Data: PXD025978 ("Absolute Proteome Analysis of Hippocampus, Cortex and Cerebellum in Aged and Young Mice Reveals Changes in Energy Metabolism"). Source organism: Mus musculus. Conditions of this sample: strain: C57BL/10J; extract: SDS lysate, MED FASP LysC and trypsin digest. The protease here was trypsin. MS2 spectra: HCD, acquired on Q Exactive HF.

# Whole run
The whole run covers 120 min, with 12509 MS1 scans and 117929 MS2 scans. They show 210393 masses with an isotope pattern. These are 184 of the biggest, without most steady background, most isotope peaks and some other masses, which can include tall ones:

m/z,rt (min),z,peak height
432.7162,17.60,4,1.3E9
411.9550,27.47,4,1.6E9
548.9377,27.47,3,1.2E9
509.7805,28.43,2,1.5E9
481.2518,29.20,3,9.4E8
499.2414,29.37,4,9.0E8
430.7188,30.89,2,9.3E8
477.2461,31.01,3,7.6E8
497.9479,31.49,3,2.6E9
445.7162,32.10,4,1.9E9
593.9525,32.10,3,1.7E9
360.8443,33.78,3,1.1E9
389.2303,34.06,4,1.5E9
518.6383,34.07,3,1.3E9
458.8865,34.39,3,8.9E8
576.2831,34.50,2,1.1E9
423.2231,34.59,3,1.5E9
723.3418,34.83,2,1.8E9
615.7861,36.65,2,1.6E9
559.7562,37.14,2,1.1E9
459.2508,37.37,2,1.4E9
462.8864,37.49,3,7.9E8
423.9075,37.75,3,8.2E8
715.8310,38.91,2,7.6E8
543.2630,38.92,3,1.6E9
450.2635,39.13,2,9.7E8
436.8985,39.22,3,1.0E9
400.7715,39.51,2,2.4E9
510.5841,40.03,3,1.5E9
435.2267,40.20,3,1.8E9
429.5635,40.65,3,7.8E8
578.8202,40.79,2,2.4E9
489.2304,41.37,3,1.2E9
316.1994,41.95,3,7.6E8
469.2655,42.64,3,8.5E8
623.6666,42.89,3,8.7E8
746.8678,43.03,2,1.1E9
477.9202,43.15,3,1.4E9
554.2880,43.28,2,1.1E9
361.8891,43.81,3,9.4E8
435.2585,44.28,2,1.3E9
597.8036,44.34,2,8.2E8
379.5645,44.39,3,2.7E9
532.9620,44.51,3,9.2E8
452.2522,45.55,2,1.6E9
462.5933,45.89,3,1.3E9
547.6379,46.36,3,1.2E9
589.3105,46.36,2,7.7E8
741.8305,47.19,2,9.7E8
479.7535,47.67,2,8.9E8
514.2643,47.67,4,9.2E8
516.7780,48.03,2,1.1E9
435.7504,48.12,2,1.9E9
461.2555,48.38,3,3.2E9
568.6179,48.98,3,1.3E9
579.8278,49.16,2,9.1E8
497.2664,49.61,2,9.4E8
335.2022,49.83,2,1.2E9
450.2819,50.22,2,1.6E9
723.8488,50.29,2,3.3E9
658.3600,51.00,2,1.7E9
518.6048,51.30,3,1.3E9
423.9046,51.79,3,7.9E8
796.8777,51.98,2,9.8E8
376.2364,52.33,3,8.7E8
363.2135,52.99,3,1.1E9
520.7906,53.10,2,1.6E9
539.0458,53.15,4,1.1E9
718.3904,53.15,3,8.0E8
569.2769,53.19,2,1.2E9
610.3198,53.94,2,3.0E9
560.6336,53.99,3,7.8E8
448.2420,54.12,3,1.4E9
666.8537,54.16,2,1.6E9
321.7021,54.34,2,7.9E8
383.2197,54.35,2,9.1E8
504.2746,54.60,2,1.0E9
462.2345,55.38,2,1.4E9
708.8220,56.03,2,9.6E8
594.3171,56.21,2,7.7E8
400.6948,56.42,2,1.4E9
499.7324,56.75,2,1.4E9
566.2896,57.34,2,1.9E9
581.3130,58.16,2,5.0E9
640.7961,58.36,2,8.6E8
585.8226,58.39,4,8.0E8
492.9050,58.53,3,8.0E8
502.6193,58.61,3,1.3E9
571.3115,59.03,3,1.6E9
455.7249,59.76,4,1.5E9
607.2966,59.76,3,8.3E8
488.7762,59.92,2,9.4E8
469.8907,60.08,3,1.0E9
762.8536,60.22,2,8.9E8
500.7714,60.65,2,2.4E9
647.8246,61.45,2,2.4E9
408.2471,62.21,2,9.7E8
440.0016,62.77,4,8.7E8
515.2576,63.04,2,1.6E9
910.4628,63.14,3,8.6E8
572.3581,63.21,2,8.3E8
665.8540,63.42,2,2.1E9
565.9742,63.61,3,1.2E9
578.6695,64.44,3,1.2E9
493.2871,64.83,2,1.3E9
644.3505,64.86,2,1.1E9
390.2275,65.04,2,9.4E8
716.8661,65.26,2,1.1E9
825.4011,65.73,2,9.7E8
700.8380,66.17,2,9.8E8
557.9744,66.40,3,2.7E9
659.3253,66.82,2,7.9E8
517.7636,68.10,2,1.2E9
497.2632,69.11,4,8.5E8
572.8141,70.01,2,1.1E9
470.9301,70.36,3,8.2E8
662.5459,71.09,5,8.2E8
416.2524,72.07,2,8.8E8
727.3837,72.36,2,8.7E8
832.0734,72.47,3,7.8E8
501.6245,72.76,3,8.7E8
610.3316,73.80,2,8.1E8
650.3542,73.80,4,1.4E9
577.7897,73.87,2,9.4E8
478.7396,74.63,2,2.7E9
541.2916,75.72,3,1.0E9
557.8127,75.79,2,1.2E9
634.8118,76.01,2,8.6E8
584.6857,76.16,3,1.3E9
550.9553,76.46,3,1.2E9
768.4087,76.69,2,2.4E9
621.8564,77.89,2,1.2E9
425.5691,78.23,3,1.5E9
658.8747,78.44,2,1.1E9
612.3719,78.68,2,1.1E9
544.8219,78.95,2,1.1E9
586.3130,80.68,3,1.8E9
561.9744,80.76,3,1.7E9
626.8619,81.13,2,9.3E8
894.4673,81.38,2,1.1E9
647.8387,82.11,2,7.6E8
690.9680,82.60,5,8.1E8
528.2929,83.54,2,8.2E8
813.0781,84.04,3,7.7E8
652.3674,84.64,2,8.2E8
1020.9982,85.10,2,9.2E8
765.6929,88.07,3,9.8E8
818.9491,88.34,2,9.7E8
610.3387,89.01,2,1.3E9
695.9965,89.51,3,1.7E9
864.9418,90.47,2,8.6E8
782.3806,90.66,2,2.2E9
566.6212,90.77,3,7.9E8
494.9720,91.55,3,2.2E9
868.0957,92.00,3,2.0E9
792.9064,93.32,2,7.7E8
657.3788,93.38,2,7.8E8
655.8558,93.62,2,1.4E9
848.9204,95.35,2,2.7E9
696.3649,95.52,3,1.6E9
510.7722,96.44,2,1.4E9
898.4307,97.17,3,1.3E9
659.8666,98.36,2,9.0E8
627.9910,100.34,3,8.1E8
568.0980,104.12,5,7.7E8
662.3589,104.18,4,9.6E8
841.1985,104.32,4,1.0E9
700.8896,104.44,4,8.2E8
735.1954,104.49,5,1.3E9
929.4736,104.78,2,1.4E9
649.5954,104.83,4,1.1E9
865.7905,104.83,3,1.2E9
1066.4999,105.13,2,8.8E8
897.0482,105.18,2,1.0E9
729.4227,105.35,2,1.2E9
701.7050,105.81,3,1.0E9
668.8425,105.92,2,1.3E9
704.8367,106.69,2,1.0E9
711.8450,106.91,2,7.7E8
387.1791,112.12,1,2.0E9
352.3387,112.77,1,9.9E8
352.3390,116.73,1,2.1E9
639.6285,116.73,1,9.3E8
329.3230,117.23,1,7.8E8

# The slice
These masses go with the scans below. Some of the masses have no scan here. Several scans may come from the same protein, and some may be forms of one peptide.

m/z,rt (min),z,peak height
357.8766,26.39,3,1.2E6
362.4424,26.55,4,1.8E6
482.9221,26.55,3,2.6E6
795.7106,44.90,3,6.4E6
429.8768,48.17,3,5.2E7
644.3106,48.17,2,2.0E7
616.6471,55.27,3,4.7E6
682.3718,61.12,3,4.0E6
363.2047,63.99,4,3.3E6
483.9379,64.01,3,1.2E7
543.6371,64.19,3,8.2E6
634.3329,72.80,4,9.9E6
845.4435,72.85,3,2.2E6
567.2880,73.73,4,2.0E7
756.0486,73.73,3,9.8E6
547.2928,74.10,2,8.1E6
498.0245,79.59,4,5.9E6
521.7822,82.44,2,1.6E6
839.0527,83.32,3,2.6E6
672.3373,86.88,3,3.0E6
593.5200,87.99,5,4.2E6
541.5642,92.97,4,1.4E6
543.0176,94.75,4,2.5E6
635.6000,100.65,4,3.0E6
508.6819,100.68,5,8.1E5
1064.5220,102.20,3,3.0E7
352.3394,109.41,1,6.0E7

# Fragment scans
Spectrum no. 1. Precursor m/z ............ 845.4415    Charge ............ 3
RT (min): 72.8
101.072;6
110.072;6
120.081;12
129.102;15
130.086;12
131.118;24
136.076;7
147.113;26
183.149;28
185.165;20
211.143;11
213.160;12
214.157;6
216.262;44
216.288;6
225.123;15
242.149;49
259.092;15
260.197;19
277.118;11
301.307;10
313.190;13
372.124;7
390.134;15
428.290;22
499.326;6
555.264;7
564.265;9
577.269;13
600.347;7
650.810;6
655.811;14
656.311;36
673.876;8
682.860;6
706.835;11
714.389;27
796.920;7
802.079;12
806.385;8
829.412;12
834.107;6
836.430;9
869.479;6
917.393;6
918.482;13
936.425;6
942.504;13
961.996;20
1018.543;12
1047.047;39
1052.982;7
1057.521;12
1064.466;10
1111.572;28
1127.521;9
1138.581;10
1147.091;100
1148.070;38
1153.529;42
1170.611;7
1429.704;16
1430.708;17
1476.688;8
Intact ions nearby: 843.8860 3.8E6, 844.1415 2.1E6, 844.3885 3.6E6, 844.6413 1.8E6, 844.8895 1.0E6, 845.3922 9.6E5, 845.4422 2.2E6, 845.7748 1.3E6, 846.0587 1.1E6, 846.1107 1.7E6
Peak annotations: 600.347 -> y5 | 714.389 -> y6 +N | 829.412 -> y7 +D | 942.504 -> y8 +I | 1057.521 -> y9 +D | 1170.611 -> y10 +L | 918.482 -> y15 2+ | 961.996 -> y16 2+ +S | 1018.543 -> y17 2+ +L | 1047.047 -> y18 2+ +G | 1111.572 -> y19 2+ +E | 1147.091 -> y20 2+ +A | 242.149 -> b2 +LQ | 313.190 -> b3 +A | 682.860 -> b12 2+ | 796.920 -> b14 2+ +LD | 1138.581 -> y20-NH3 2+ | 225.123 -> b2-NH3 | 214.157 -> a2 | 101.072 -> imm Q | 110.072 -> imm H | 120.081 -> imm F
Rank 1: LQAEGLSPRFHQLDIDNPQSIR (99%)
Protein: Carbonyl reductase [NADPH] 1 (Cbr1, P48758)

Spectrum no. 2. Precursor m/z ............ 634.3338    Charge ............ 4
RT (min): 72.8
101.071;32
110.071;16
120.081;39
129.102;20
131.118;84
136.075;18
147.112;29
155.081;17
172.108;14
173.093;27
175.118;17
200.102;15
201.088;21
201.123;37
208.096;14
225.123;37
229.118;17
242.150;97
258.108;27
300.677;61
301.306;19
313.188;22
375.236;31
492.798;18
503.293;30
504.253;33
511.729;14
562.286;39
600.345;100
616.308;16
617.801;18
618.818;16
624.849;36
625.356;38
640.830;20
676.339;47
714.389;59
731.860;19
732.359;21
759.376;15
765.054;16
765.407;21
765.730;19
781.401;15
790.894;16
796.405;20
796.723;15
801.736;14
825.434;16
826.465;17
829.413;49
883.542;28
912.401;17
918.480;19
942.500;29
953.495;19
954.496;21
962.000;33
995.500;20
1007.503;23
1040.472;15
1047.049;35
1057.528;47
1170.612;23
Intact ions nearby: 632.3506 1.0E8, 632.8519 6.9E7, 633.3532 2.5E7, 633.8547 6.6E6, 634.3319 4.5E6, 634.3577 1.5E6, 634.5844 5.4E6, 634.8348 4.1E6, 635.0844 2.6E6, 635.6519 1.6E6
Same neutral mass as scan 1, at another charge and at about the same time. The peaks in common include that scan's y6, y7, y8, y9, y10, y15 2+, y16 2+ and y18 2+.
Peak annotations: 175.118 -> y1 +R | 375.236 -> y3 +SI | 503.293 -> y4 +Q | 600.345 -> y5 +P | 300.677 -> y5 2+ | 714.389 -> y6 +N | 829.413 -> y7 +D | 942.500 -> y8 +I | 1057.528 -> y9 +D | 1170.612 -> y10 +L | 918.480 -> y15 2+ | 962.000 -> y16 2+ +S | 1047.049 -> y18 2+ +GL | 765.054 -> y20 3+ +AE | 242.150 -> b2 +LQ | 313.188 -> b3 +A | 640.830 -> y11-H2O 2+ | 225.123 -> b2-NH3 | 1007.503 -> b18-H2O 2+ | 172.108 -> int. QA-CO | 173.093 -> int. AE-CO | 200.102 -> int. QA | 201.088 -> int. AE | 201.123 -> int. LS | 229.118 -> int. LD | 258.108 -> int. AEG | 101.071 -> imm Q | 110.071 -> imm H | 120.081 -> imm F
Rank 1: LQAEGLSPRFHQLDIDNPQSIR (99%)
Protein: Carbonyl reductase [NADPH] 1 (Cbr1, P48758)

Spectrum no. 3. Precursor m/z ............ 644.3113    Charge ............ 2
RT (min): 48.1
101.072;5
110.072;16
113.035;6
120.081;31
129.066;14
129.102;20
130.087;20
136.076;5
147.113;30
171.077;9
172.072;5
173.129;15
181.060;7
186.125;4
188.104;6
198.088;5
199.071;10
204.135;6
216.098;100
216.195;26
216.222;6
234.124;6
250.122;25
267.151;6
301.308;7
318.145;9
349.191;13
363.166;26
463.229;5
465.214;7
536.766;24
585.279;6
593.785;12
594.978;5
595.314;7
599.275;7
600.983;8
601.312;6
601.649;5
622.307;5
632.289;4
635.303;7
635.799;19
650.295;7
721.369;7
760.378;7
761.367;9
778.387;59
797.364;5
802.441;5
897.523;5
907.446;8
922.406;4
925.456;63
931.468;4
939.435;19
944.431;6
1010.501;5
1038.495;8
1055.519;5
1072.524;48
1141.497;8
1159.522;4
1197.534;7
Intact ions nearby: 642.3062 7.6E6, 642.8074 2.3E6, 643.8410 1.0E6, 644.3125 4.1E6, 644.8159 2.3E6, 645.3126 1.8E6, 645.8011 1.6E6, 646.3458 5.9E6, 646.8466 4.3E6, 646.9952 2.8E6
Peak annotations: 147.113 -> y1 +K | 250.122 -> y2 +C | 349.191 -> y3 +V | 721.369 -> y6 +TRD | 778.387 -> y7 +G | 925.456 -> y8 +F | 463.229 -> y8 2+ | 1072.524 -> y9 +F | 536.766 -> y9 2+ | 593.785 -> y10 2+ +N | 216.098 -> b2 +TN | 363.166 -> b3 +F | 939.435 -> b8 | 1038.495 -> b9 +V | 129.102 -> y1-H2O | 130.087 -> y1-NH3 | 760.378 -> y7-H2O | 761.367 -> y7-NH3 | 907.446 -> y8-H2O | 585.279 -> y10-NH3 2+ | 198.088 -> b2-H2O | 199.071 -> b2-NH3 | 650.295 -> b6-H2O | 922.406 -> b8-NH3 | 188.104 -> a2 | 1010.501 -> a9 | 635.303 -> p-H2O 2+ | 635.799 -> p-NH3 2+ | 120.081 -> imm F
Rank 1: TNFFGTRDVCK (99%)
Protein: Carbonyl reductase [NADPH] 1 (Cbr1, P48758)

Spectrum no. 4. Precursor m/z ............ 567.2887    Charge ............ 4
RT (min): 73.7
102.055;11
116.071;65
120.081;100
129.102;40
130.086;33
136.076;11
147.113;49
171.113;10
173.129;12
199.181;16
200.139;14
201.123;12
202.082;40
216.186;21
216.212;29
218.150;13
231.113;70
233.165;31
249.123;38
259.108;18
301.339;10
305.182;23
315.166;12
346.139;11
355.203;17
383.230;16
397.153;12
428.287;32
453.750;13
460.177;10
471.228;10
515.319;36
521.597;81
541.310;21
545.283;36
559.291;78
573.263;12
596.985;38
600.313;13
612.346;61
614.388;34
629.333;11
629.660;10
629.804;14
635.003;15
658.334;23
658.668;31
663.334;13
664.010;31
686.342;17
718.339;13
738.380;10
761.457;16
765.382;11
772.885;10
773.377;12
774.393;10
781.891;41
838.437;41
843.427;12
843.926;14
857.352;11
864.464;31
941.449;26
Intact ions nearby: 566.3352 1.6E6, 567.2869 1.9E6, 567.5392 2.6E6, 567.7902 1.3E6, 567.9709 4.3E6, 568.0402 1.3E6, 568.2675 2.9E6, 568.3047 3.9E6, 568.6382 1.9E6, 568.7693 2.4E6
Peak annotations: 147.113 -> y1 +K | 218.150 -> y2 +A | 305.182 -> y3 +S | 545.283 -> y9 2+ | 738.380 -> y13 2+ | 781.891 -> y14 2+ +S | 521.597 -> y14 3+ | 838.437 -> y15 2+ +I | 559.291 -> y15 3+ | 596.985 -> y16 3+ +L | 635.003 -> y17 3+ +N | 664.010 -> y18 3+ +S | 129.102 -> y1-H2O | 130.086 -> y1-NH3 | 200.139 -> y2-H2O | 201.123 -> y2-NH3 | 772.885 -> y14-H2O 2+ | 259.108 -> b2-H2O | 346.139 -> b3-H2O | 460.177 -> b4-H2O | 573.263 -> b5-H2O | 773.377 -> b7-H2O | 658.334 -> b12-H2O 2+ | 102.055 -> a1 | 249.123 -> a2 | 171.113 -> int. LG | 202.082 -> int. SN | 315.166 -> int. SNL | 120.081 -> imm F
Rank 1: EFSNLISLGTDRRLDEDSAK (99%)
Protein: Liprin-alpha-3 (Ppfia3, P60469)
Probably co-isolated: LVRGDAPECFVSPLAK, 3+, precursor 567.97. Ions: 428.287 -> y4 | 515.319 -> y5 | 541.310 -> b5 | 612.346 -> b6 | 614.388 -> y6 | 761.457 -> y7 | 864.464 -> y8 | 941.449 -> b9

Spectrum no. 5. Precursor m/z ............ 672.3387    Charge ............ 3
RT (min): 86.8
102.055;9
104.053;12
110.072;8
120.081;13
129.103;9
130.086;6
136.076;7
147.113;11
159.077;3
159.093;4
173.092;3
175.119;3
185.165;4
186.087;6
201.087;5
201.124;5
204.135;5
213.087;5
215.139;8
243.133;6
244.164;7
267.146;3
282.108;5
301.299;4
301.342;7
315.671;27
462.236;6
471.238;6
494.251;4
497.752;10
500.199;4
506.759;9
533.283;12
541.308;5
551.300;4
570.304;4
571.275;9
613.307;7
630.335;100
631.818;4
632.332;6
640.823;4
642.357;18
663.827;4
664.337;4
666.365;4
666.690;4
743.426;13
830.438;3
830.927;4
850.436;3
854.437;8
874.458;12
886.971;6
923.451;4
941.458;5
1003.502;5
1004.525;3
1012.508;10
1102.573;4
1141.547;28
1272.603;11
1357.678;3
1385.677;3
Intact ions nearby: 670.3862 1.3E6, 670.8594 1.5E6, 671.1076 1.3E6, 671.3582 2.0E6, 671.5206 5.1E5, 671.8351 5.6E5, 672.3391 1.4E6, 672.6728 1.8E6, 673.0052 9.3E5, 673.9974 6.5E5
Peak annotations: 175.119 -> y1 +R | 533.283 -> y4 +PNF | 267.146 -> y4 2+ | 630.335 -> y5 +P | 315.671 -> y5 2+ | 743.426 -> y6 +L | 874.458 -> y7 +M | 1003.502 -> y8 +E | 541.308 -> b5 | 642.357 -> b6 +T | 854.437 -> b8 +PD | 471.238 -> b9 2+ +S | 1012.508 -> b10 +A | 506.759 -> b10 2+ | 1141.547 -> b11 +E | 571.275 -> b11 2+ | 1385.677 -> b13 +ML | 613.307 -> y5-NH3 | 923.451 -> b9-H2O | 462.236 -> b9-H2O 2+ | 497.752 -> b10-H2O 2+ | 201.124 -> a2 | 1357.678 -> a13 | 159.077 -> int. SA | 173.092 -> int. AE-CO | 201.087 -> int. AE | 213.087 -> int. PD | 500.199 -> int. PDSAE | 102.055 -> imm E | 104.053 -> imm M | 120.081 -> imm F
Rank 1: DLRGVTPDSAEMLPPNFR (99%)
Protein: Liprin-alpha-3 (Ppfia3, P60469)

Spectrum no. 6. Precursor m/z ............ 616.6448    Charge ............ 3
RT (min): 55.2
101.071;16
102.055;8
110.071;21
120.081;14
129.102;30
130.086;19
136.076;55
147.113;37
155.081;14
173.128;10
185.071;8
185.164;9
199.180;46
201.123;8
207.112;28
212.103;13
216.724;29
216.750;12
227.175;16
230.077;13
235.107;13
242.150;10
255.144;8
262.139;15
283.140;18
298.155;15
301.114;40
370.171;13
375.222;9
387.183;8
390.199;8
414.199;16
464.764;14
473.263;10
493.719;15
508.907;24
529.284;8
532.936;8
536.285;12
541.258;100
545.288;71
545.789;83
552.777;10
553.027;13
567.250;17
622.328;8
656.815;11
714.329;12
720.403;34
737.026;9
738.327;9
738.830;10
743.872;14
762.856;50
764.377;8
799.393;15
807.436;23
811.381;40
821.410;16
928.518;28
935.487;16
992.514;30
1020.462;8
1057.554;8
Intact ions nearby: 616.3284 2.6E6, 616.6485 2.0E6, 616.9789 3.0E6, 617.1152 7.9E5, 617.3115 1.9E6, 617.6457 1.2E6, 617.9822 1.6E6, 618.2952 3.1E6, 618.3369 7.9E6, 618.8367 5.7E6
Peak annotations: 147.113 -> y1 +K | 262.139 -> y2 +D | 390.199 -> y3 +Q | 821.410 -> y7 | 656.815 -> y12 2+ | 714.329 -> y13 2+ +D | 762.856 -> y14 2+ +P | 508.907 -> y14 3+ | 811.381 -> y15 2+ +P | 541.258 -> y15 3+ | 227.175 -> b2 +LL | 129.102 -> y1-H2O | 130.086 -> y1-NH3 | 199.180 -> a2 | 101.071 -> imm Q | 102.055 -> imm E | 110.071 -> imm H | 120.081 -> imm F
Rank 1: LLPPDAEGPHGQFVQDK (99%)
Protein: Carbonyl reductase [NADPH] 1 (Cbr1, P48758)

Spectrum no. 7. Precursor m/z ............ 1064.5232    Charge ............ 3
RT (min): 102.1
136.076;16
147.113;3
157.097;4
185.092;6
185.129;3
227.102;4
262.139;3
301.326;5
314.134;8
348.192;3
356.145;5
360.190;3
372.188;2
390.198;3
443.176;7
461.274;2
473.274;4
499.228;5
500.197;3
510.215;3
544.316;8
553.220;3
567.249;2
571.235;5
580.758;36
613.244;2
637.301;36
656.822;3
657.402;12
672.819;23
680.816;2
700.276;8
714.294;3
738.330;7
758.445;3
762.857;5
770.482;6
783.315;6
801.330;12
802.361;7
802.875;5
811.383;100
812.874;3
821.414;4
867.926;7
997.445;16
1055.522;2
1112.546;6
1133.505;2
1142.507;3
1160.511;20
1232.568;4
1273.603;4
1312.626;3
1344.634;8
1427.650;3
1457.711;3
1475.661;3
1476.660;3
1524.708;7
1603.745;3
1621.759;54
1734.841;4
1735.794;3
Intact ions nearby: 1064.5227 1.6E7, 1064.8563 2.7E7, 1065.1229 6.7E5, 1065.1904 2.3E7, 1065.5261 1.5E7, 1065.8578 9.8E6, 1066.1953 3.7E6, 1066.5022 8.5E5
Relative to scan 6, the neutral mass is about 1343.64 Da heavier. Shared peaks include that scan's y1, y2, y3, y7, y12 2+, y14 2+ and y15 2+.
Peak annotations: 147.113 -> y1 +K | 262.139 -> y2 +D | 390.198 -> y3 +Q | 821.414 -> y7 | 1055.522 -> y9 +PH | 1112.546 -> y10 +G | 1312.626 -> y12 +AE | 656.822 -> y12 2+ | 1427.650 -> y13 +D | 1524.708 -> y14 +P | 762.857 -> y14 2+ | 1621.759 -> y15 +P | 811.383 -> y15 2+ | 1734.841 -> y16 +L | 867.926 -> y16 2+ | 185.092 -> b2 +SP | 314.134 -> b3 +E | 443.176 -> b4 +E | 500.197 -> b5 +G | 571.235 -> b6 +A | 700.276 -> b7 +E | 801.330 -> b8 +T | 997.445 -> b10 +PV | 1160.511 -> b11 +Y | 1273.603 -> b12 +L | 1344.634 -> b13 +A | 1457.711 -> b14 +L | 372.188 -> y3-H2O | 1603.745 -> y15-H2O | 802.875 -> y15-NH3 2+ | 553.220 -> b6-H2O | 783.315 -> b8-H2O | 1142.507 -> b11-H2O | 157.097 -> a2 | 185.129 -> int. LA | 227.102 -> int. PE | 348.192 -> int. YLA | 356.145 -> int. PEE | 360.190 -> int. PVY | 461.274 -> int. YLAL | 473.274 -> int. PVYL | 510.215 -> int. PPDAE | 544.316 -> int. PVYLA | 613.244 -> int. PEEGAE | 136.076 -> imm Y
Rank 1: SPEEGAETPVYLALLPPDAEGPHGQFVQDK (80%) or PSEEGAETPVYLALLPPDAEGPHGQFVQDK (15%)
The order of two neighbouring residues is in doubt.
Protein: Carbonyl reductase [NADPH] 1 (Cbr1, P48758), if the peptide is right

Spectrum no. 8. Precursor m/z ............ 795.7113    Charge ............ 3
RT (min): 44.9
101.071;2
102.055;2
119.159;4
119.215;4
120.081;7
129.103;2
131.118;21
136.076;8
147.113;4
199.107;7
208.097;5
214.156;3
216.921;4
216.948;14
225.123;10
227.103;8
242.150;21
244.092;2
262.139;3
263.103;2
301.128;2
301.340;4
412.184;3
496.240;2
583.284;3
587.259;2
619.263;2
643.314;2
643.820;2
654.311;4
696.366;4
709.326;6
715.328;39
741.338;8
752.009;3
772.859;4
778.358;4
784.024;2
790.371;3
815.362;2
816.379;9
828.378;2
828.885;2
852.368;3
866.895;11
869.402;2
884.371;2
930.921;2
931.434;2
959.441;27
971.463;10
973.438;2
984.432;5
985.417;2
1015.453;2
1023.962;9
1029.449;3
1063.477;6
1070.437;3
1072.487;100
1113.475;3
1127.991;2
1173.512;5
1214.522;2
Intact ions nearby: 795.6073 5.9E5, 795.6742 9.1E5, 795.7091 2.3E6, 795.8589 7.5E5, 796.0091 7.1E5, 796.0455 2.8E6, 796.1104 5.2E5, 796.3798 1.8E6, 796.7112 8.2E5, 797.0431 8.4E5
Peak annotations: 815.362 -> y7 | 971.463 -> y9 +GV | 772.859 -> y15 2+ | 816.379 -> y16 2+ +S | 866.895 -> y17 2+ +T | 930.921 -> y18 2+ +Q | 959.441 -> y19 2+ +G | 1023.962 -> y20 2+ +E | 715.328 -> y21 3+ +P | 242.150 -> b2 +LQ | 1072.487 -> b11 | 1015.453 -> y20-NH3 2+ | 1063.477 -> y21-H2O 2+ | 1127.991 -> y22-NH3 2+ | 225.123 -> b2-NH3 | 214.156 -> a2 | 199.107 -> int. PE-CO | 227.103 -> int. PE | 244.092 -> int. ADG | 412.184 -> int. QPEG | 101.071 -> imm Q | 102.055 -> imm E | 136.076 -> imm Y
Rank 1: LQPEGQTSGSSRADGVSVRTYSC (90%)
Protein: Liprin-alpha-3 (Ppfia3, P60469)

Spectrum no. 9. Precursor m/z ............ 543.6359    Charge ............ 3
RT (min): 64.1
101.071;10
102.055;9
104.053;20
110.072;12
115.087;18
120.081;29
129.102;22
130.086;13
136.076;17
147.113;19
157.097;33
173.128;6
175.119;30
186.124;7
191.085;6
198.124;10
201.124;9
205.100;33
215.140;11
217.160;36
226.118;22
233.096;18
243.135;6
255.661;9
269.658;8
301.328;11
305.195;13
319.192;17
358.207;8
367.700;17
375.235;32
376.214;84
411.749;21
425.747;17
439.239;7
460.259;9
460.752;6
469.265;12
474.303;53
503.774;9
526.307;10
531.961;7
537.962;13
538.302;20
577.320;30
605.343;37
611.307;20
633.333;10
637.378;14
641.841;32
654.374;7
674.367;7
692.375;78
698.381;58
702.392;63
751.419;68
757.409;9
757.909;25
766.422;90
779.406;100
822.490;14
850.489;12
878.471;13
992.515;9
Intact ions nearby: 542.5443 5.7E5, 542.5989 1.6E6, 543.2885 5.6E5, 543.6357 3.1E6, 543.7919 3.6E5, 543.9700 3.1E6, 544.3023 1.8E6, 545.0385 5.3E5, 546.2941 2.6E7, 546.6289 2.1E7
Peak annotations: 175.119 -> y1 +R | 375.235 -> y3 +SL | 474.303 -> y4 +V | 605.343 -> y5 +M | 692.375 -> y6 +S | 779.406 -> y7 +S | 878.471 -> y8 +V | 992.515 -> y9 +N | 702.392 -> y13 2+ | 766.422 -> y14 2+ +Q | 226.118 -> b2 +PQ | 439.239 -> b4 +GR | 269.658 -> b5 2+ +V | 637.378 -> b6 +V | 319.192 -> b6 2+ | 751.419 -> b7 +N | 376.214 -> b7 2+ | 850.489 -> b8 +V | 425.747 -> b8 2+ | 469.265 -> b9 2+ +S | 358.207 -> y3-NH3 | 674.367 -> y6-H2O | 757.409 -> y14-H2O 2+ | 757.909 -> y14-NH3 2+ | 367.700 -> b7-NH3 2+ | 460.259 -> b9-H2O 2+ | 460.752 -> b9-NH3 2+ | 503.774 -> b10-H2O 2+ | 198.124 -> a2 | 822.490 -> a8 | 537.962 -> p-NH3 3+ | 173.128 -> int. SL-CO | 201.124 -> int. SL | 101.071 -> imm Q | 104.053 -> imm M
Rank 1: PQGRVVNVSSMVSLR (99%)
Protein: Carbonyl reductase [NADPH] 1 (Cbr1, P48758)

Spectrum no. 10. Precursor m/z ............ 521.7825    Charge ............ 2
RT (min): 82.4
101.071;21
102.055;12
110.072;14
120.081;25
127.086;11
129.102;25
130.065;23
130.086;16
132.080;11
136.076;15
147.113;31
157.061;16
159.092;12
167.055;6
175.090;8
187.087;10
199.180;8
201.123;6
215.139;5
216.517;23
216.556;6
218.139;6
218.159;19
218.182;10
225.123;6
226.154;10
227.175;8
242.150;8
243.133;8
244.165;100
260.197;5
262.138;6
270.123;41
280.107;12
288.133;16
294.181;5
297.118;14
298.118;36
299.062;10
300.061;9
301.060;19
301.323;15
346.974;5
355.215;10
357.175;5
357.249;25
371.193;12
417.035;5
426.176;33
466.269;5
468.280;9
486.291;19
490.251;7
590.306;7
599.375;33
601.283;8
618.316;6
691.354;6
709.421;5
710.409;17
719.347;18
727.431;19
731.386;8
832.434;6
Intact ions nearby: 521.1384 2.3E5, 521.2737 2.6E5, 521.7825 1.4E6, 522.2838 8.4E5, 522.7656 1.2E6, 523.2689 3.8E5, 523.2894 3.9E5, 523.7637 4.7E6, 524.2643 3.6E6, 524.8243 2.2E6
Peak annotations: 147.113 -> y1 +K | 244.165 -> y2 +P | 357.249 -> y3 +L | 486.291 -> y4 +E | 599.375 -> y5 +L | 727.431 -> y6 +Q | 129.102 -> y1-H2O | 130.086 -> y1-NH3 | 226.154 -> y2-H2O | 468.280 -> y4-H2O | 709.421 -> y6-H2O | 710.409 -> y6-NH3 | 355.215 -> y6-H2O 2+ | 298.118 -> b2-H2O | 426.176 -> b3-H2O | 102.055 -> a1 | 288.133 -> a2 | 215.139 -> int. LE-CO | 225.123 -> int. LE-H2O | 242.150 -> int. QL | 243.133 -> int. LE | 371.193 -> int. QLE | 101.071 -> imm Q | 159.092 -> imm W
Rank 1: EWQLELPK (99%)
Protein: Transient receptor potential cation channel subfamily M member 3 (Trpm3, J9SQF3)

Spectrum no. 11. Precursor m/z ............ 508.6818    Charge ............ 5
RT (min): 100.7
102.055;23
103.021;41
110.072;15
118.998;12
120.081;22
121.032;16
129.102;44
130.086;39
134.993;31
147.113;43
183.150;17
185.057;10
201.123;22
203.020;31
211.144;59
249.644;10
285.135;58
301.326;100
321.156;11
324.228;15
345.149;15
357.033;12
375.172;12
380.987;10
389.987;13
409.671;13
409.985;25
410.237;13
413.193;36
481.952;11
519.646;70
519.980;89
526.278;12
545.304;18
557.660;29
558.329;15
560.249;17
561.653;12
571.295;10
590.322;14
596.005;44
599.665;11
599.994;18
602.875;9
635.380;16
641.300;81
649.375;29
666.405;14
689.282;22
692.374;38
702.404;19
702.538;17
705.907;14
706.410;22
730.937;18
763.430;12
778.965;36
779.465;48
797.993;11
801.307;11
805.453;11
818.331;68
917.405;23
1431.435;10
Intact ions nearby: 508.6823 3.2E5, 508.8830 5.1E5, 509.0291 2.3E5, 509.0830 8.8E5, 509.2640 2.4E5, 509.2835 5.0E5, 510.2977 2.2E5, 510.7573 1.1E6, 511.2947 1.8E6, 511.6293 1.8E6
Peak annotations: 147.113 -> y1 +K | 635.380 -> y5 | 666.405 -> y11 2+ | 778.965 -> y13 2+ +PQ | 519.646 -> y13 3+ | 557.660 -> y14 3+ +N | 596.005 -> y15 3+ +D | 285.135 -> b2 +FH | 413.193 -> b3 +Q | 526.278 -> b4 +L | 641.300 -> b5 +D | 321.156 -> b5 2+ | 129.102 -> y1-H2O | 130.086 -> y1-NH3 | 110.072 -> imm H | 120.081 -> imm F | 519.980 -> y13 3+ isotope | 779.465 -> y13 2+ isotope
Rank 1: FHQLDIDNPQSIRALRDFLLK (99%)
Protein: Carbonyl reductase [NADPH] 1 (Cbr1, P48758)

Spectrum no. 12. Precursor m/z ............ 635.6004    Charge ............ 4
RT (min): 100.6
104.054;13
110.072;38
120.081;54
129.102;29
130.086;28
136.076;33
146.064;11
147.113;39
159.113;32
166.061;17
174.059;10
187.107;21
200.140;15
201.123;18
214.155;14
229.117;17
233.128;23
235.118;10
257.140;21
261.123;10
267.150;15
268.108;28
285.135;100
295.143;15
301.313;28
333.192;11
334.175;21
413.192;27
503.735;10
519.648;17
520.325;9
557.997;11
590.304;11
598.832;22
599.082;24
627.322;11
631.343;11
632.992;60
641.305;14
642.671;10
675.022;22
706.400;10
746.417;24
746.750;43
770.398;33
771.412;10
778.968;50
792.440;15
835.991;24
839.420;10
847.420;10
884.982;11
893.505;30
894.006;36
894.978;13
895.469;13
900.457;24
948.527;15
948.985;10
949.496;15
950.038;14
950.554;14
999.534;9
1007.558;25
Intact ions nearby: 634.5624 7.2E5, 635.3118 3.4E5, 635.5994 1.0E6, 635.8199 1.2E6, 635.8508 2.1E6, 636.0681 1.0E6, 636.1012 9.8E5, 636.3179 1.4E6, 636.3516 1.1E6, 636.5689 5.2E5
Same neutral mass as scan 11, in a different charge state and at about the same time. Shared peaks include that scan's b2, b3, b5, y1, y13 2+ and y13 3+.
Peak annotations: 147.113 -> y1 +K | 778.968 -> y13 2+ | 519.648 -> y13 3+ | 835.991 -> y14 2+ +N | 893.505 -> y15 2+ +D | 950.038 -> y16 2+ +I | 1007.558 -> y17 2+ +D | 598.832 -> y20 4+ +HQL | 285.135 -> b2 +FH | 413.192 -> b3 +Q | 641.305 -> b5 +LD | 129.102 -> y1-H2O | 130.086 -> y1-NH3 | 884.982 -> y15-NH3 2+ | 257.140 -> a2 | 631.343 -> p-NH3 4+ | 110.072 -> imm H | 120.081 -> imm F | 599.082 -> y20 4+ isotope | 894.006 -> y15 2+ isotope
Rank 1: FHQLDIDNPQSIRALRDFLLK (90%)
Protein: Carbonyl reductase [NADPH] 1 (Cbr1, P48758)

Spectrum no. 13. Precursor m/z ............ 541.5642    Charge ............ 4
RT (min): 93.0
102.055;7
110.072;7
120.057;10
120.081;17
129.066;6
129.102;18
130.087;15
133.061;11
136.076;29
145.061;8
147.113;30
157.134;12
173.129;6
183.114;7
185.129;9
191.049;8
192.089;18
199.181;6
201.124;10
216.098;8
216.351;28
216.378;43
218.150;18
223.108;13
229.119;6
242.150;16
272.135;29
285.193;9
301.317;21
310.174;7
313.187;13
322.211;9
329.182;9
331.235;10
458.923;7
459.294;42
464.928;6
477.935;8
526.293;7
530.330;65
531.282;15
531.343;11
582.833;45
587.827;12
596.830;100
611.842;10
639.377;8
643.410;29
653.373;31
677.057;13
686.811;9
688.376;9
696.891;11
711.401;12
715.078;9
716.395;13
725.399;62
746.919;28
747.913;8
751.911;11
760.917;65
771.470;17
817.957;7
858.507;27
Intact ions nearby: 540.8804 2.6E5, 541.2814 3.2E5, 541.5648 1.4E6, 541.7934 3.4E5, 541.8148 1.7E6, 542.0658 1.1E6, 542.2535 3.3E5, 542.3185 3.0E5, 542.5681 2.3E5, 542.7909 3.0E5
Peak annotations: 147.113 -> y1 +K | 218.150 -> y2 +A | 331.235 -> y3 +L | 459.294 -> y5 +GA | 530.330 -> y6 +A | 643.410 -> y7 +L | 322.211 -> y7 2+ | 771.470 -> y9 +GA | 858.507 -> y10 +S | 272.135 -> b2 +RD | 596.830 -> b10 2+ | 653.373 -> b11 2+ +L | 696.891 -> b12 2+ +S | 464.928 -> b12 3+ | 725.399 -> b13 2+ +G | 760.917 -> b14 2+ +A | 129.102 -> y1-H2O | 130.087 -> y1-NH3 | 201.124 -> y2-NH3 | 531.282 -> b9-H2O 2+ | 587.827 -> b10-H2O 2+ | 688.376 -> b12-NH3 2+ | 716.395 -> b13-H2O 2+ | 751.911 -> b14-H2O 2+ | 129.066 -> int. GA | 145.061 -> int. SG | 157.134 -> int. AL-CO | 185.129 -> int. AL | 216.098 -> int. SGA | 242.150 -> int. GAL | 313.187 -> int. GALA | 329.182 -> int. LSGA | 110.072 -> imm H
Rank 1: RDHRQVLSSLLSGALAGALAK (99%)
Protein: Mitochondrial coenzyme A transporter SLC25A42 (Slc25a42, Q8R0Y8)

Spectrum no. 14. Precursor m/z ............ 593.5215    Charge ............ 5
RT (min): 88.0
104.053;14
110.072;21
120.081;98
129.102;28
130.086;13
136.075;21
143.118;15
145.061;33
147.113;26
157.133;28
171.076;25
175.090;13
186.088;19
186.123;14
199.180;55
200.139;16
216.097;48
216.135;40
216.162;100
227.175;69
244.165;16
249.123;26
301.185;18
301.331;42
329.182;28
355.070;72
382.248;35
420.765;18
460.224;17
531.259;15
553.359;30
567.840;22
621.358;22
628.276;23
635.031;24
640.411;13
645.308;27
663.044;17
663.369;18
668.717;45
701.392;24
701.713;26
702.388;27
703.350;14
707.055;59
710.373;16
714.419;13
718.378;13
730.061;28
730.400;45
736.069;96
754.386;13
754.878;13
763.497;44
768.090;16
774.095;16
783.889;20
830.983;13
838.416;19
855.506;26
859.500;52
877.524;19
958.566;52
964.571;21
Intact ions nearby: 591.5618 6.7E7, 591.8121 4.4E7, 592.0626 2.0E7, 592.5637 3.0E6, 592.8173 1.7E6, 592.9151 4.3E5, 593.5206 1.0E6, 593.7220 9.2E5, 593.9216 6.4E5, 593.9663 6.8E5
Peak annotations: 147.113 -> y1 +K | 553.359 -> y4 +HRL | 763.497 -> y6 +PL | 382.248 -> y6 2+ | 877.524 -> y7 +N | 964.571 -> y8 +S | 567.840 -> y10 2+ +GI | 830.983 -> y14 2+ | 635.031 -> y16 3+ +EI | 668.717 -> y17 3+ +T | 707.055 -> y18 3+ +D | 736.069 -> y19 3+ +S | 145.061 -> b2 +SG | 216.097 -> b3 +A | 329.182 -> b4 +I | 460.224 -> b5 +M | 531.259 -> b6 +A | 645.308 -> b7 +N | 129.102 -> y1-H2O | 130.086 -> y1-NH3 | 200.139 -> y3-NH3 2+ | 628.276 -> b7-NH3 | 301.185 -> a4 | 104.053 -> imm M | 110.072 -> imm H
Rank 1: SGAIMANLSDTEIQREIGISNPLHRLK (99%)
Protein: Liprin-alpha-3 (Ppfia3, P60469)

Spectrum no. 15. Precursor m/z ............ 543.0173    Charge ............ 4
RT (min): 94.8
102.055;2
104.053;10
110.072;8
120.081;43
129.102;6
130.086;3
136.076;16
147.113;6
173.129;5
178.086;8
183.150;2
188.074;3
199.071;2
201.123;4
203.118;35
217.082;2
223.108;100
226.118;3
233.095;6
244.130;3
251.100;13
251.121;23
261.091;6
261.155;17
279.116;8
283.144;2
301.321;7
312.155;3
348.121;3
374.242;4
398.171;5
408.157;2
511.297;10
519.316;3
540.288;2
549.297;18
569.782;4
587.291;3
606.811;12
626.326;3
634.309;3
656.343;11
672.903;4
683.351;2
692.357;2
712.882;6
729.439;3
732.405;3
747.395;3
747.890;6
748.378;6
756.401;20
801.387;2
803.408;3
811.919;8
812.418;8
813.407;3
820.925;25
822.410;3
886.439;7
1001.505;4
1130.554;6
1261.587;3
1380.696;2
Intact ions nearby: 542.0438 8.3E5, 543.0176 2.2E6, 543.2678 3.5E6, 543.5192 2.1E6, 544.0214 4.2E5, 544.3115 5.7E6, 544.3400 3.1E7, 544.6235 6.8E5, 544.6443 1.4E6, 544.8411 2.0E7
Peak annotations: 147.113 -> y1 +K | 261.155 -> y2 +N | 374.242 -> y3 +L | 511.297 -> y4 +H | 626.326 -> y5 +D | 549.297 -> y9 2+ | 606.811 -> y10 2+ +D | 656.343 -> y11 2+ +V | 712.882 -> y12 2+ +L | 756.401 -> y13 2+ +S | 820.925 -> y14 2+ +E | 886.439 -> y15 2+ +M | 251.100 -> b2 +SY | 398.171 -> b3 +F | 129.102 -> y1-H2O | 130.086 -> y1-NH3 | 244.130 -> y2-NH3 | 540.288 -> y9-H2O 2+ | 747.395 -> y13-H2O 2+ | 747.890 -> y13-NH3 2+ | 811.919 -> y14-H2O 2+ | 812.418 -> y14-NH3 2+ | 233.095 -> b2-H2O | 223.108 -> a2 | 173.129 -> int. SL-CO | 199.071 -> int. ES-H2O | 201.123 -> int. SL | 217.082 -> int. ES | 251.121 -> int. FM-CO | 261.091 -> int. ME | 279.116 -> int. FM | 348.121 -> int. MES | 408.157 -> int. FME | 102.055 -> imm E | 104.053 -> imm M | 110.072 -> imm H | 120.081 -> imm F | 136.076 -> imm Y
Rank 1: SYFMESLVDARMLDHLNK (99%)
Protein: Liprin-alpha-3 (Ppfia3, P60469)

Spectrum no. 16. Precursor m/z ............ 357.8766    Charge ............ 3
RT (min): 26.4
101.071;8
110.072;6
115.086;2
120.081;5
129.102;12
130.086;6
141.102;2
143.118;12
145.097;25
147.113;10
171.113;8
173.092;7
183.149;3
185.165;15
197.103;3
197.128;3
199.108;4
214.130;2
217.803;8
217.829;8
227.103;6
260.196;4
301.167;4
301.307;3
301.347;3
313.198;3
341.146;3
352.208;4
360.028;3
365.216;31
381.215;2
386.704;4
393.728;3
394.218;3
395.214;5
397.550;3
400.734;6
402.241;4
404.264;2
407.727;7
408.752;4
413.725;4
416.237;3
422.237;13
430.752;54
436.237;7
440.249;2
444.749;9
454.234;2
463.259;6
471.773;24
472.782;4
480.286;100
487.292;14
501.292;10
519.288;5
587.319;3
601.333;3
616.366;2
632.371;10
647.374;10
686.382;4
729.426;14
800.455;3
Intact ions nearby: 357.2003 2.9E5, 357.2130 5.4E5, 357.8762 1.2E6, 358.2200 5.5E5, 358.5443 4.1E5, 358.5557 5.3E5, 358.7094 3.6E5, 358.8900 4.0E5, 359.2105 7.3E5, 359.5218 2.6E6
Peak annotations: 147.113 -> y1 +K | 404.264 -> y3 +RT | 519.288 -> y4 +D | 632.371 -> y5 +L | 729.426 -> y6 +P | 365.216 -> y6 2+ | 800.455 -> y7 +A | 400.734 -> y7 2+ | 173.092 -> b2 +TA | 440.249 -> b5 +VAP | 463.259 -> b9 2+ | 129.102 -> y1-H2O | 130.086 -> y1-NH3 | 422.237 -> b5-H2O | 145.097 -> a2
Rank 1: TAVAPLDRTK (99%)
Protein: Mitochondrial coenzyme A transporter SLC25A42 (Slc25a42, Q8R0Y8)

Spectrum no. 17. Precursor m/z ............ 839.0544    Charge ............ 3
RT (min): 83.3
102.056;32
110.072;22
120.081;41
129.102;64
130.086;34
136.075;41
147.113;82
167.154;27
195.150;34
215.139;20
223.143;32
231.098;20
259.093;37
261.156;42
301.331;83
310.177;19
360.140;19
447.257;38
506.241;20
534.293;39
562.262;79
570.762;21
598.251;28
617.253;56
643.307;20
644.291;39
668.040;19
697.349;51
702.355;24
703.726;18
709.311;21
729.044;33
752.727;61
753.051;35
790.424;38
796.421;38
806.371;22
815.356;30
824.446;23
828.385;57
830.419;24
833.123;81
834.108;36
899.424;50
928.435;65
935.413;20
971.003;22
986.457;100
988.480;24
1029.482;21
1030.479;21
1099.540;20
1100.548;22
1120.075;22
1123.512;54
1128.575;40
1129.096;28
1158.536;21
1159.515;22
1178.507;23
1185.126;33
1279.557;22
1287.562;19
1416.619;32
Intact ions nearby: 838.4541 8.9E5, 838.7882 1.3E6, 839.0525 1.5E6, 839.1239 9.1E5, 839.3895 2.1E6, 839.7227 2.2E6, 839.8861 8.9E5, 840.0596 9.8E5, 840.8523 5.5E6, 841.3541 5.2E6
Peak annotations: 147.113 -> y1 +K | 261.156 -> y2 +N | 447.257 -> y4 +SV | 534.293 -> y5 +S | 697.349 -> y6 +Y | 828.385 -> y7 +M | 899.424 -> y8 +A | 986.457 -> y9 +S | 1099.540 -> y10 +I | 617.253 -> b5 | 815.356 -> b7 +PT | 928.435 -> b8 +L | 1029.482 -> b9 +T | 1158.536 -> b10 +E | 1287.562 -> b11 +E | 644.291 -> b11 2+ | 1416.619 -> b12 +E | 129.102 -> y1-H2O | 130.086 -> y1-NH3 | 506.241 -> b9-H2O 2+ | 570.762 -> b10-H2O 2+ | 360.140 -> int. TEE | 102.056 -> imm E | 136.075 -> imm Y | 1030.479 -> b9 isotope | 1100.548 -> y10 isotope
Rank 1: SREEDPTLTEEEISAMYSSVNK (99%)
Protein: Phosphoprotein associated with glycosphingolipid-enriched microdomains 1 (Pag1, Q3U1F9)

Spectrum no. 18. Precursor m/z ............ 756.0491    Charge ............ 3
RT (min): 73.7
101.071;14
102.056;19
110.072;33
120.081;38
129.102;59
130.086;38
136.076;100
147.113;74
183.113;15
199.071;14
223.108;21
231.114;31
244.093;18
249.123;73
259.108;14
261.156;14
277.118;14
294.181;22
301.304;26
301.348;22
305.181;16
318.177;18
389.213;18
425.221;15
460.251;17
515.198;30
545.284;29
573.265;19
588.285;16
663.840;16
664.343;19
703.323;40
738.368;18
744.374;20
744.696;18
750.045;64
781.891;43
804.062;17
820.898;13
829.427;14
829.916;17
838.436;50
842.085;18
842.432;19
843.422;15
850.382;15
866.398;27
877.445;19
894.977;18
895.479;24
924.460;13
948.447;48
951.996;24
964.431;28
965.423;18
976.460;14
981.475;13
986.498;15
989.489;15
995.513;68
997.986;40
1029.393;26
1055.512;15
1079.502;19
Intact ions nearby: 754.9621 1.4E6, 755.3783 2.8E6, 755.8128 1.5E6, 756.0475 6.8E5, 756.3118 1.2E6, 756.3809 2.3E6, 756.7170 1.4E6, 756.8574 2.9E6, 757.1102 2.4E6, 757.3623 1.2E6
Same neutral mass as scan 4, in a different charge state and at about the same time. Recurring here: that scan's y1, y3, y9 2+, y13 2+, y14 2+ and y15 2+.
Peak annotations: 147.113 -> y1 +K | 305.181 -> y3 +SA | 545.284 -> y9 2+ | 738.368 -> y13 2+ | 781.891 -> y14 2+ +S | 838.436 -> y15 2+ +I | 894.977 -> y16 2+ +L | 951.996 -> y17 2+ +N | 995.513 -> y18 2+ +S | 277.118 -> b2 +EF | 981.475 -> b17 2+ | 129.102 -> y1-H2O | 130.086 -> y1-NH3 | 829.427 -> y15-H2O 2+ | 829.916 -> y15-NH3 2+ | 986.498 -> y18-H2O 2+ | 259.108 -> b2-H2O | 573.265 -> b5-H2O | 102.056 -> a1 | 249.123 -> a2 | 750.045 -> p-H2O 3+ | 120.081 -> imm F | 895.479 -> y16 2+ isotope
Rank 1: EFSNLISLGTDRRLDEDSAK (90%)
Protein: Liprin-alpha-3 (Ppfia3, P60469)

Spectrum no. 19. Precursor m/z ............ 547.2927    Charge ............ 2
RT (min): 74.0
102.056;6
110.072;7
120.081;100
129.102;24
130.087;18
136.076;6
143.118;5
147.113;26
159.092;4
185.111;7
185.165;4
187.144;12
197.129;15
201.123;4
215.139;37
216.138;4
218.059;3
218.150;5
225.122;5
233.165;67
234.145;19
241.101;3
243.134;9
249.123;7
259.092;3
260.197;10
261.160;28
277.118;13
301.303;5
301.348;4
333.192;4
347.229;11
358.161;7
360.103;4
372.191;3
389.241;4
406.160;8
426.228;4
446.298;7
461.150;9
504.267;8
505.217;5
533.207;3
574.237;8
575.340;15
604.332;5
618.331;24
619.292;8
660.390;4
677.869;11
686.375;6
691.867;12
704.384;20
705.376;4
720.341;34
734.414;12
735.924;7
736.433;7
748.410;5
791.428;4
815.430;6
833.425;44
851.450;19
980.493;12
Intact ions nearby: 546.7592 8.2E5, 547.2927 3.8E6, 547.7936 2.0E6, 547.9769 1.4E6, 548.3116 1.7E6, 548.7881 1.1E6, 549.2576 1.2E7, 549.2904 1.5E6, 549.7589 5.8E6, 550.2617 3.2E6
Peak annotations: 147.113 -> y1 +K | 260.197 -> y2 +L | 389.241 -> y3 +E | 504.267 -> y4 +D | 619.292 -> y5 +D | 720.341 -> y6 +T | 833.425 -> y7 +I | 980.493 -> y8 +F | 261.160 -> b2 +LF | 129.102 -> y1-H2O | 130.087 -> y1-NH3 | 233.165 -> a2 | 187.144 -> int. IT-CO | 197.129 -> int. IT-H2O | 215.139 -> int. IT | 358.161 -> int. DEL | 360.103 -> int. DDE | 461.150 -> int. TDDE | 102.056 -> imm E | 120.081 -> imm F
Rank 1: LFITDDELK (99%)
Protein: Transient receptor potential cation channel subfamily M member 3 (Trpm3, J9SQF3)
Probably co-isolated: ELFEEVISK, 2+, precursor 547.29. Ions: 234.145 -> y2 | 243.134 -> b2 | 347.229 -> y3 | 446.298 -> y4 | 575.340 -> y5 | 704.384 -> y6 | 851.450 -> y7

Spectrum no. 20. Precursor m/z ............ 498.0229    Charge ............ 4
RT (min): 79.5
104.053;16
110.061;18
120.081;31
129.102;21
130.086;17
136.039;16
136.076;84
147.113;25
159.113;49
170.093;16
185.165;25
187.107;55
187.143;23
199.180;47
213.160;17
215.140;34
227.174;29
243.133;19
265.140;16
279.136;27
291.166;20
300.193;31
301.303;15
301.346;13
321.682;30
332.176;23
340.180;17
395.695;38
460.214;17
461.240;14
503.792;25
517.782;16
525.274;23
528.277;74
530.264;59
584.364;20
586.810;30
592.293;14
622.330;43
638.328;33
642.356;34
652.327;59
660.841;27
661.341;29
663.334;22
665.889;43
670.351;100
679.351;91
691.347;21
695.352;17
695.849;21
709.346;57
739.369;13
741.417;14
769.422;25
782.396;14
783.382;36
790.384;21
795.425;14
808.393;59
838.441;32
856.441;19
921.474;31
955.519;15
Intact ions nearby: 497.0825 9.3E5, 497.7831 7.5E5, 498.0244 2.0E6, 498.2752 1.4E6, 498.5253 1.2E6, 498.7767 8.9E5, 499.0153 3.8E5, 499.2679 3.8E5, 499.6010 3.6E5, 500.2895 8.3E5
Peak annotations: no assignments
Rank 1: no confident match

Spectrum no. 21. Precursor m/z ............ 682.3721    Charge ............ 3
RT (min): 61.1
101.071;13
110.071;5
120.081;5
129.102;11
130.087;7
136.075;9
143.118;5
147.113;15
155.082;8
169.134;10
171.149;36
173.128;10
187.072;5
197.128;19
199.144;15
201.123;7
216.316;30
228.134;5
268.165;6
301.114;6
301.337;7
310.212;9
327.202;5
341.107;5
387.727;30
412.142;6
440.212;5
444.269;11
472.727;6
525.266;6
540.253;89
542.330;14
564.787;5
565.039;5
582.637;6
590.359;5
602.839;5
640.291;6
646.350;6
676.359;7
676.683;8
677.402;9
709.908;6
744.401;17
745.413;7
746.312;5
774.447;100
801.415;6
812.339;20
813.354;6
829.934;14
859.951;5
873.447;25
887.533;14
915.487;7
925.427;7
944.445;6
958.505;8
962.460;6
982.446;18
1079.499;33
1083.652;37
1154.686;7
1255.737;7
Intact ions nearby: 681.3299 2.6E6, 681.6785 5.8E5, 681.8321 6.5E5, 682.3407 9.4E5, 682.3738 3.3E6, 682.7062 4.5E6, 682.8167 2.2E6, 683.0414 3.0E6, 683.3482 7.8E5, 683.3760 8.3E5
Peak annotations: 147.113 -> y1 +K | 590.359 -> y5 | 774.447 -> y7 +PS | 387.727 -> y7 2+ | 887.533 -> y8 +L | 444.269 -> y8 2+ | 1083.652 -> y10 +PV | 542.330 -> y10 2+ | 1154.686 -> y11 +A | 1255.737 -> y12 +T | 709.908 -> y13 2+ +Y | 859.951 -> y16 2+ +NDA | 199.144 -> b2 +VV | 327.202 -> b3 +Q | 962.460 -> b9 | 129.102 -> y1-H2O | 130.087 -> y1-NH3 | 944.445 -> b9-H2O | 171.149 -> a2 | 169.134 -> int. PV-CO | 187.072 -> int. DA | 197.128 -> int. PV | 228.134 -> int. VQ | 268.165 -> int. APV | 301.114 -> int. NDA | 310.212 -> int. PVL | 101.071 -> imm Q | 136.075 -> imm Y
Rank 1: VVQNDAYTAPVLPSSVRTK (99%)
Protein: Polymerase delta-interacting protein 3 (Poldip3, Q8BG81)
Probably co-isolated: GDIPGLGDDGYGTK, 2+, precursor 682.82. Ions: 440.212 -> b5 | 525.266 -> y5 | 640.291 -> y6 | 812.339 -> y8 | 925.427 -> y9 | 982.446 -> y10 | 1079.499 -> y11

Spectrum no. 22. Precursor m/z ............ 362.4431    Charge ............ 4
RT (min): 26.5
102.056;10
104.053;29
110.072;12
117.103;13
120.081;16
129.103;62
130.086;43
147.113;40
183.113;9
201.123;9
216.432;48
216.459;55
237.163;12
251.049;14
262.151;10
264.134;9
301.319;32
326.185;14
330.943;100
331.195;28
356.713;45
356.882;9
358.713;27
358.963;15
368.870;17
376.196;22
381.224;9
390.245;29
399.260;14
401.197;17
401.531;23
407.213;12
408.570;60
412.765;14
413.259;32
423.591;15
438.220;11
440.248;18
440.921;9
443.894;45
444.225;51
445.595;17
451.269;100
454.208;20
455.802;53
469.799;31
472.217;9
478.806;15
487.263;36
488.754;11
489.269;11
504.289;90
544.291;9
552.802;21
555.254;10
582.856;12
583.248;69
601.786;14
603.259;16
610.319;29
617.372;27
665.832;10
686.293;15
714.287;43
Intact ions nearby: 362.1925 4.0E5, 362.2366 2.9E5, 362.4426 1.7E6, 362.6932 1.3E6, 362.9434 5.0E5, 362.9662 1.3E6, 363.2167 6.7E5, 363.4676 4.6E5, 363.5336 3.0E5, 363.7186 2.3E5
Peak annotations: 147.113 -> y1 +K | 390.245 -> y3 +SR | 504.289 -> y4 +N | 617.372 -> y5 +L | 552.802 -> y9 2+ | 368.870 -> y9 3+ | 610.319 -> y10 2+ +D | 407.213 -> y10 3+ | 129.103 -> y1-H2O | 130.086 -> y1-NH3 | 487.263 -> y4-NH3 | 544.291 -> y9-NH3 2+ | 665.832 -> y11-NH3 2+ | 472.217 -> int. DARE | 102.056 -> imm E | 104.053 -> imm M
Rank 1: VQDAREMLNSRK (99%)
Protein: Polymerase delta-interacting protein 3 (Poldip3, Q8BG81)

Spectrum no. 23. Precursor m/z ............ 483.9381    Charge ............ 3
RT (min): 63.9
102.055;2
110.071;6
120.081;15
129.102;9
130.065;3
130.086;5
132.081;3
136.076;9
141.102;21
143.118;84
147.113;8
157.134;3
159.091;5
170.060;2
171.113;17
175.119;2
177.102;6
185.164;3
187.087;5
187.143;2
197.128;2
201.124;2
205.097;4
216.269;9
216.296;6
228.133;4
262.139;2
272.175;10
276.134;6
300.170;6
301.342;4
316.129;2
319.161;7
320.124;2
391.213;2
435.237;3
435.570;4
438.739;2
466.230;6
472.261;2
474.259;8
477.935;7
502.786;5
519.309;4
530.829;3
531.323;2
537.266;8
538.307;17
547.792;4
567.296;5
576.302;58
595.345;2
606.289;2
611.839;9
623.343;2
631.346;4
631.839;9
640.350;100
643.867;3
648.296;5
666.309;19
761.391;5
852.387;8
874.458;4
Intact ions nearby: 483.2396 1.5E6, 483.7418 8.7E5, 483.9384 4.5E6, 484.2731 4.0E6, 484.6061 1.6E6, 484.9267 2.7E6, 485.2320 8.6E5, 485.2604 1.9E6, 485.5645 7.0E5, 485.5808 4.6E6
Peak annotations: 147.113 -> y1 +K | 519.309 -> y4 +LCR | 502.786 -> y8 2+ | 538.307 -> y9 2+ +A | 611.839 -> y10 2+ +F | 640.350 -> y11 2+ +G | 171.113 -> b2 +GI | 228.133 -> b3 +G | 129.102 -> y1-H2O | 130.086 -> y1-NH3 | 874.458 -> y7-NH3 | 631.346 -> y11-H2O 2+ | 631.839 -> y11-NH3 2+ | 143.118 -> a2 | 477.935 -> p-H2O 3+ | 177.102 -> int. GF-CO | 205.097 -> int. GF | 276.134 -> int. GFA | 120.081 -> imm F
Rank 1: GIGFAITRDLCRK (99%)
Protein: Carbonyl reductase [NADPH] 1 (Cbr1, P48758) (or a close relative)
Probably co-isolated: LWEAFGDK, 2+, precursor 483.24. Ions: 262.139 -> y2 | 300.170 -> b2 | 319.161 -> y3 | 466.230 -> y4 | 537.266 -> y5 | 666.309 -> y6 | 852.387 -> y7

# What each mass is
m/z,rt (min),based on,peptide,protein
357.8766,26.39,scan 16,TAVAPLDRTK,Slc25a42
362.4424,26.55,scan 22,VQDAREMLNSRK,Poldip3
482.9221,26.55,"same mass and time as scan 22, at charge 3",VQDAREMLNSRK,Poldip3
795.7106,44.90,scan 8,LQPEGQTSGSSRADGVSVRTYSC,Ppfia3
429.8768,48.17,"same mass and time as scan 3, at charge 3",TNFFGTRDVCK,Cbr1
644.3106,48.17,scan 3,TNFFGTRDVCK,Cbr1
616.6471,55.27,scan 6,LLPPDAEGPHGQFVQDK,Cbr1
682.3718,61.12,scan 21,VVQNDAYTAPVLPSSVRTK,Poldip3
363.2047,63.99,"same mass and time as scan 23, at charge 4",GIGFAITRDLCRK,Cbr1 (or a close relative)
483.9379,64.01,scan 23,GIGFAITRDLCRK,Cbr1 (or a close relative)
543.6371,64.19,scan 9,PQGRVVNVSSMVSLR,Cbr1
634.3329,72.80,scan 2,LQAEGLSPRFHQLDIDNPQSIR,Cbr1
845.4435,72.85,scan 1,LQAEGLSPRFHQLDIDNPQSIR,Cbr1
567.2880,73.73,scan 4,EFSNLISLGTDRRLDEDSAK,Ppfia3
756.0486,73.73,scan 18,EFSNLISLGTDRRLDEDSAK,Ppfia3
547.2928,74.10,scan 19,LFITDDELK,Trpm3
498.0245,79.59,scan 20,unknown,-
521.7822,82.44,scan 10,EWQLELPK,Trpm3
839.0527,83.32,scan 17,SREEDPTLTEEEISAMYSSVNK,Pag1
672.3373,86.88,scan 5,DLRGVTPDSAEMLPPNFR,Ppfia3
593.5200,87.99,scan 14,SGAIMANLSDTEIQREIGISNPLHRLK,Ppfia3
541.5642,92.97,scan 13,RDHRQVLSSLLSGALAGALAK,Slc25a42
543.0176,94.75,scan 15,SYFMESLVDARMLDHLNK,Ppfia3
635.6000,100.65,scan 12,FHQLDIDNPQSIRALRDFLLK,Cbr1
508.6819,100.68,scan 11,FHQLDIDNPQSIRALRDFLLK,Cbr1
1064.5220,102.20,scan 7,SPEEGAETPVYLALLPPDAEGPHGQFVQDK (uncertain),"Cbr1, if the peptide is right"
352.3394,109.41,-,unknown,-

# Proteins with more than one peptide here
- Scans 1, 2, 3, 6, 9, 11, 12 and 23: 6 peptides of Carbonyl reductase [NADPH] 1 (Cbr1, P48758). These scans cover residues 16-28, 50-79, 113-123, 131-145 and 256-272 of its 277 residues. 1 of the peptides could also come from a close relative. Scan 7 may belong here too.
- Scans 4, 5, 8, 14, 15 and 18: 5 peptides of Liprin-alpha-3 (Ppfia3, P60469). These scans cover residues 867-893, 972-989, 1103-1122, 1138-1155 and 1172-1194 of its 1194 residues.
- Scans 10 and 19: 2 peptides of Transient receptor potential cation channel subfamily M member 3 (Trpm3, J9SQF3). These scans cover residues 174-181 and 1206-1214 of its 1732 residues.
- Scans 13 and 16: 2 peptides of Mitochondrial coenzyme A transporter SLC25A42 (Slc25a42, Q8R0Y8). These scans cover residues 28-58 of its 318 residues.
- Scans 21 and 22: 2 peptides of Polymerase delta-interacting protein 3 (Poldip3, Q8BG81). These scans cover residues 91-102 and 230-248 of its 420 residues.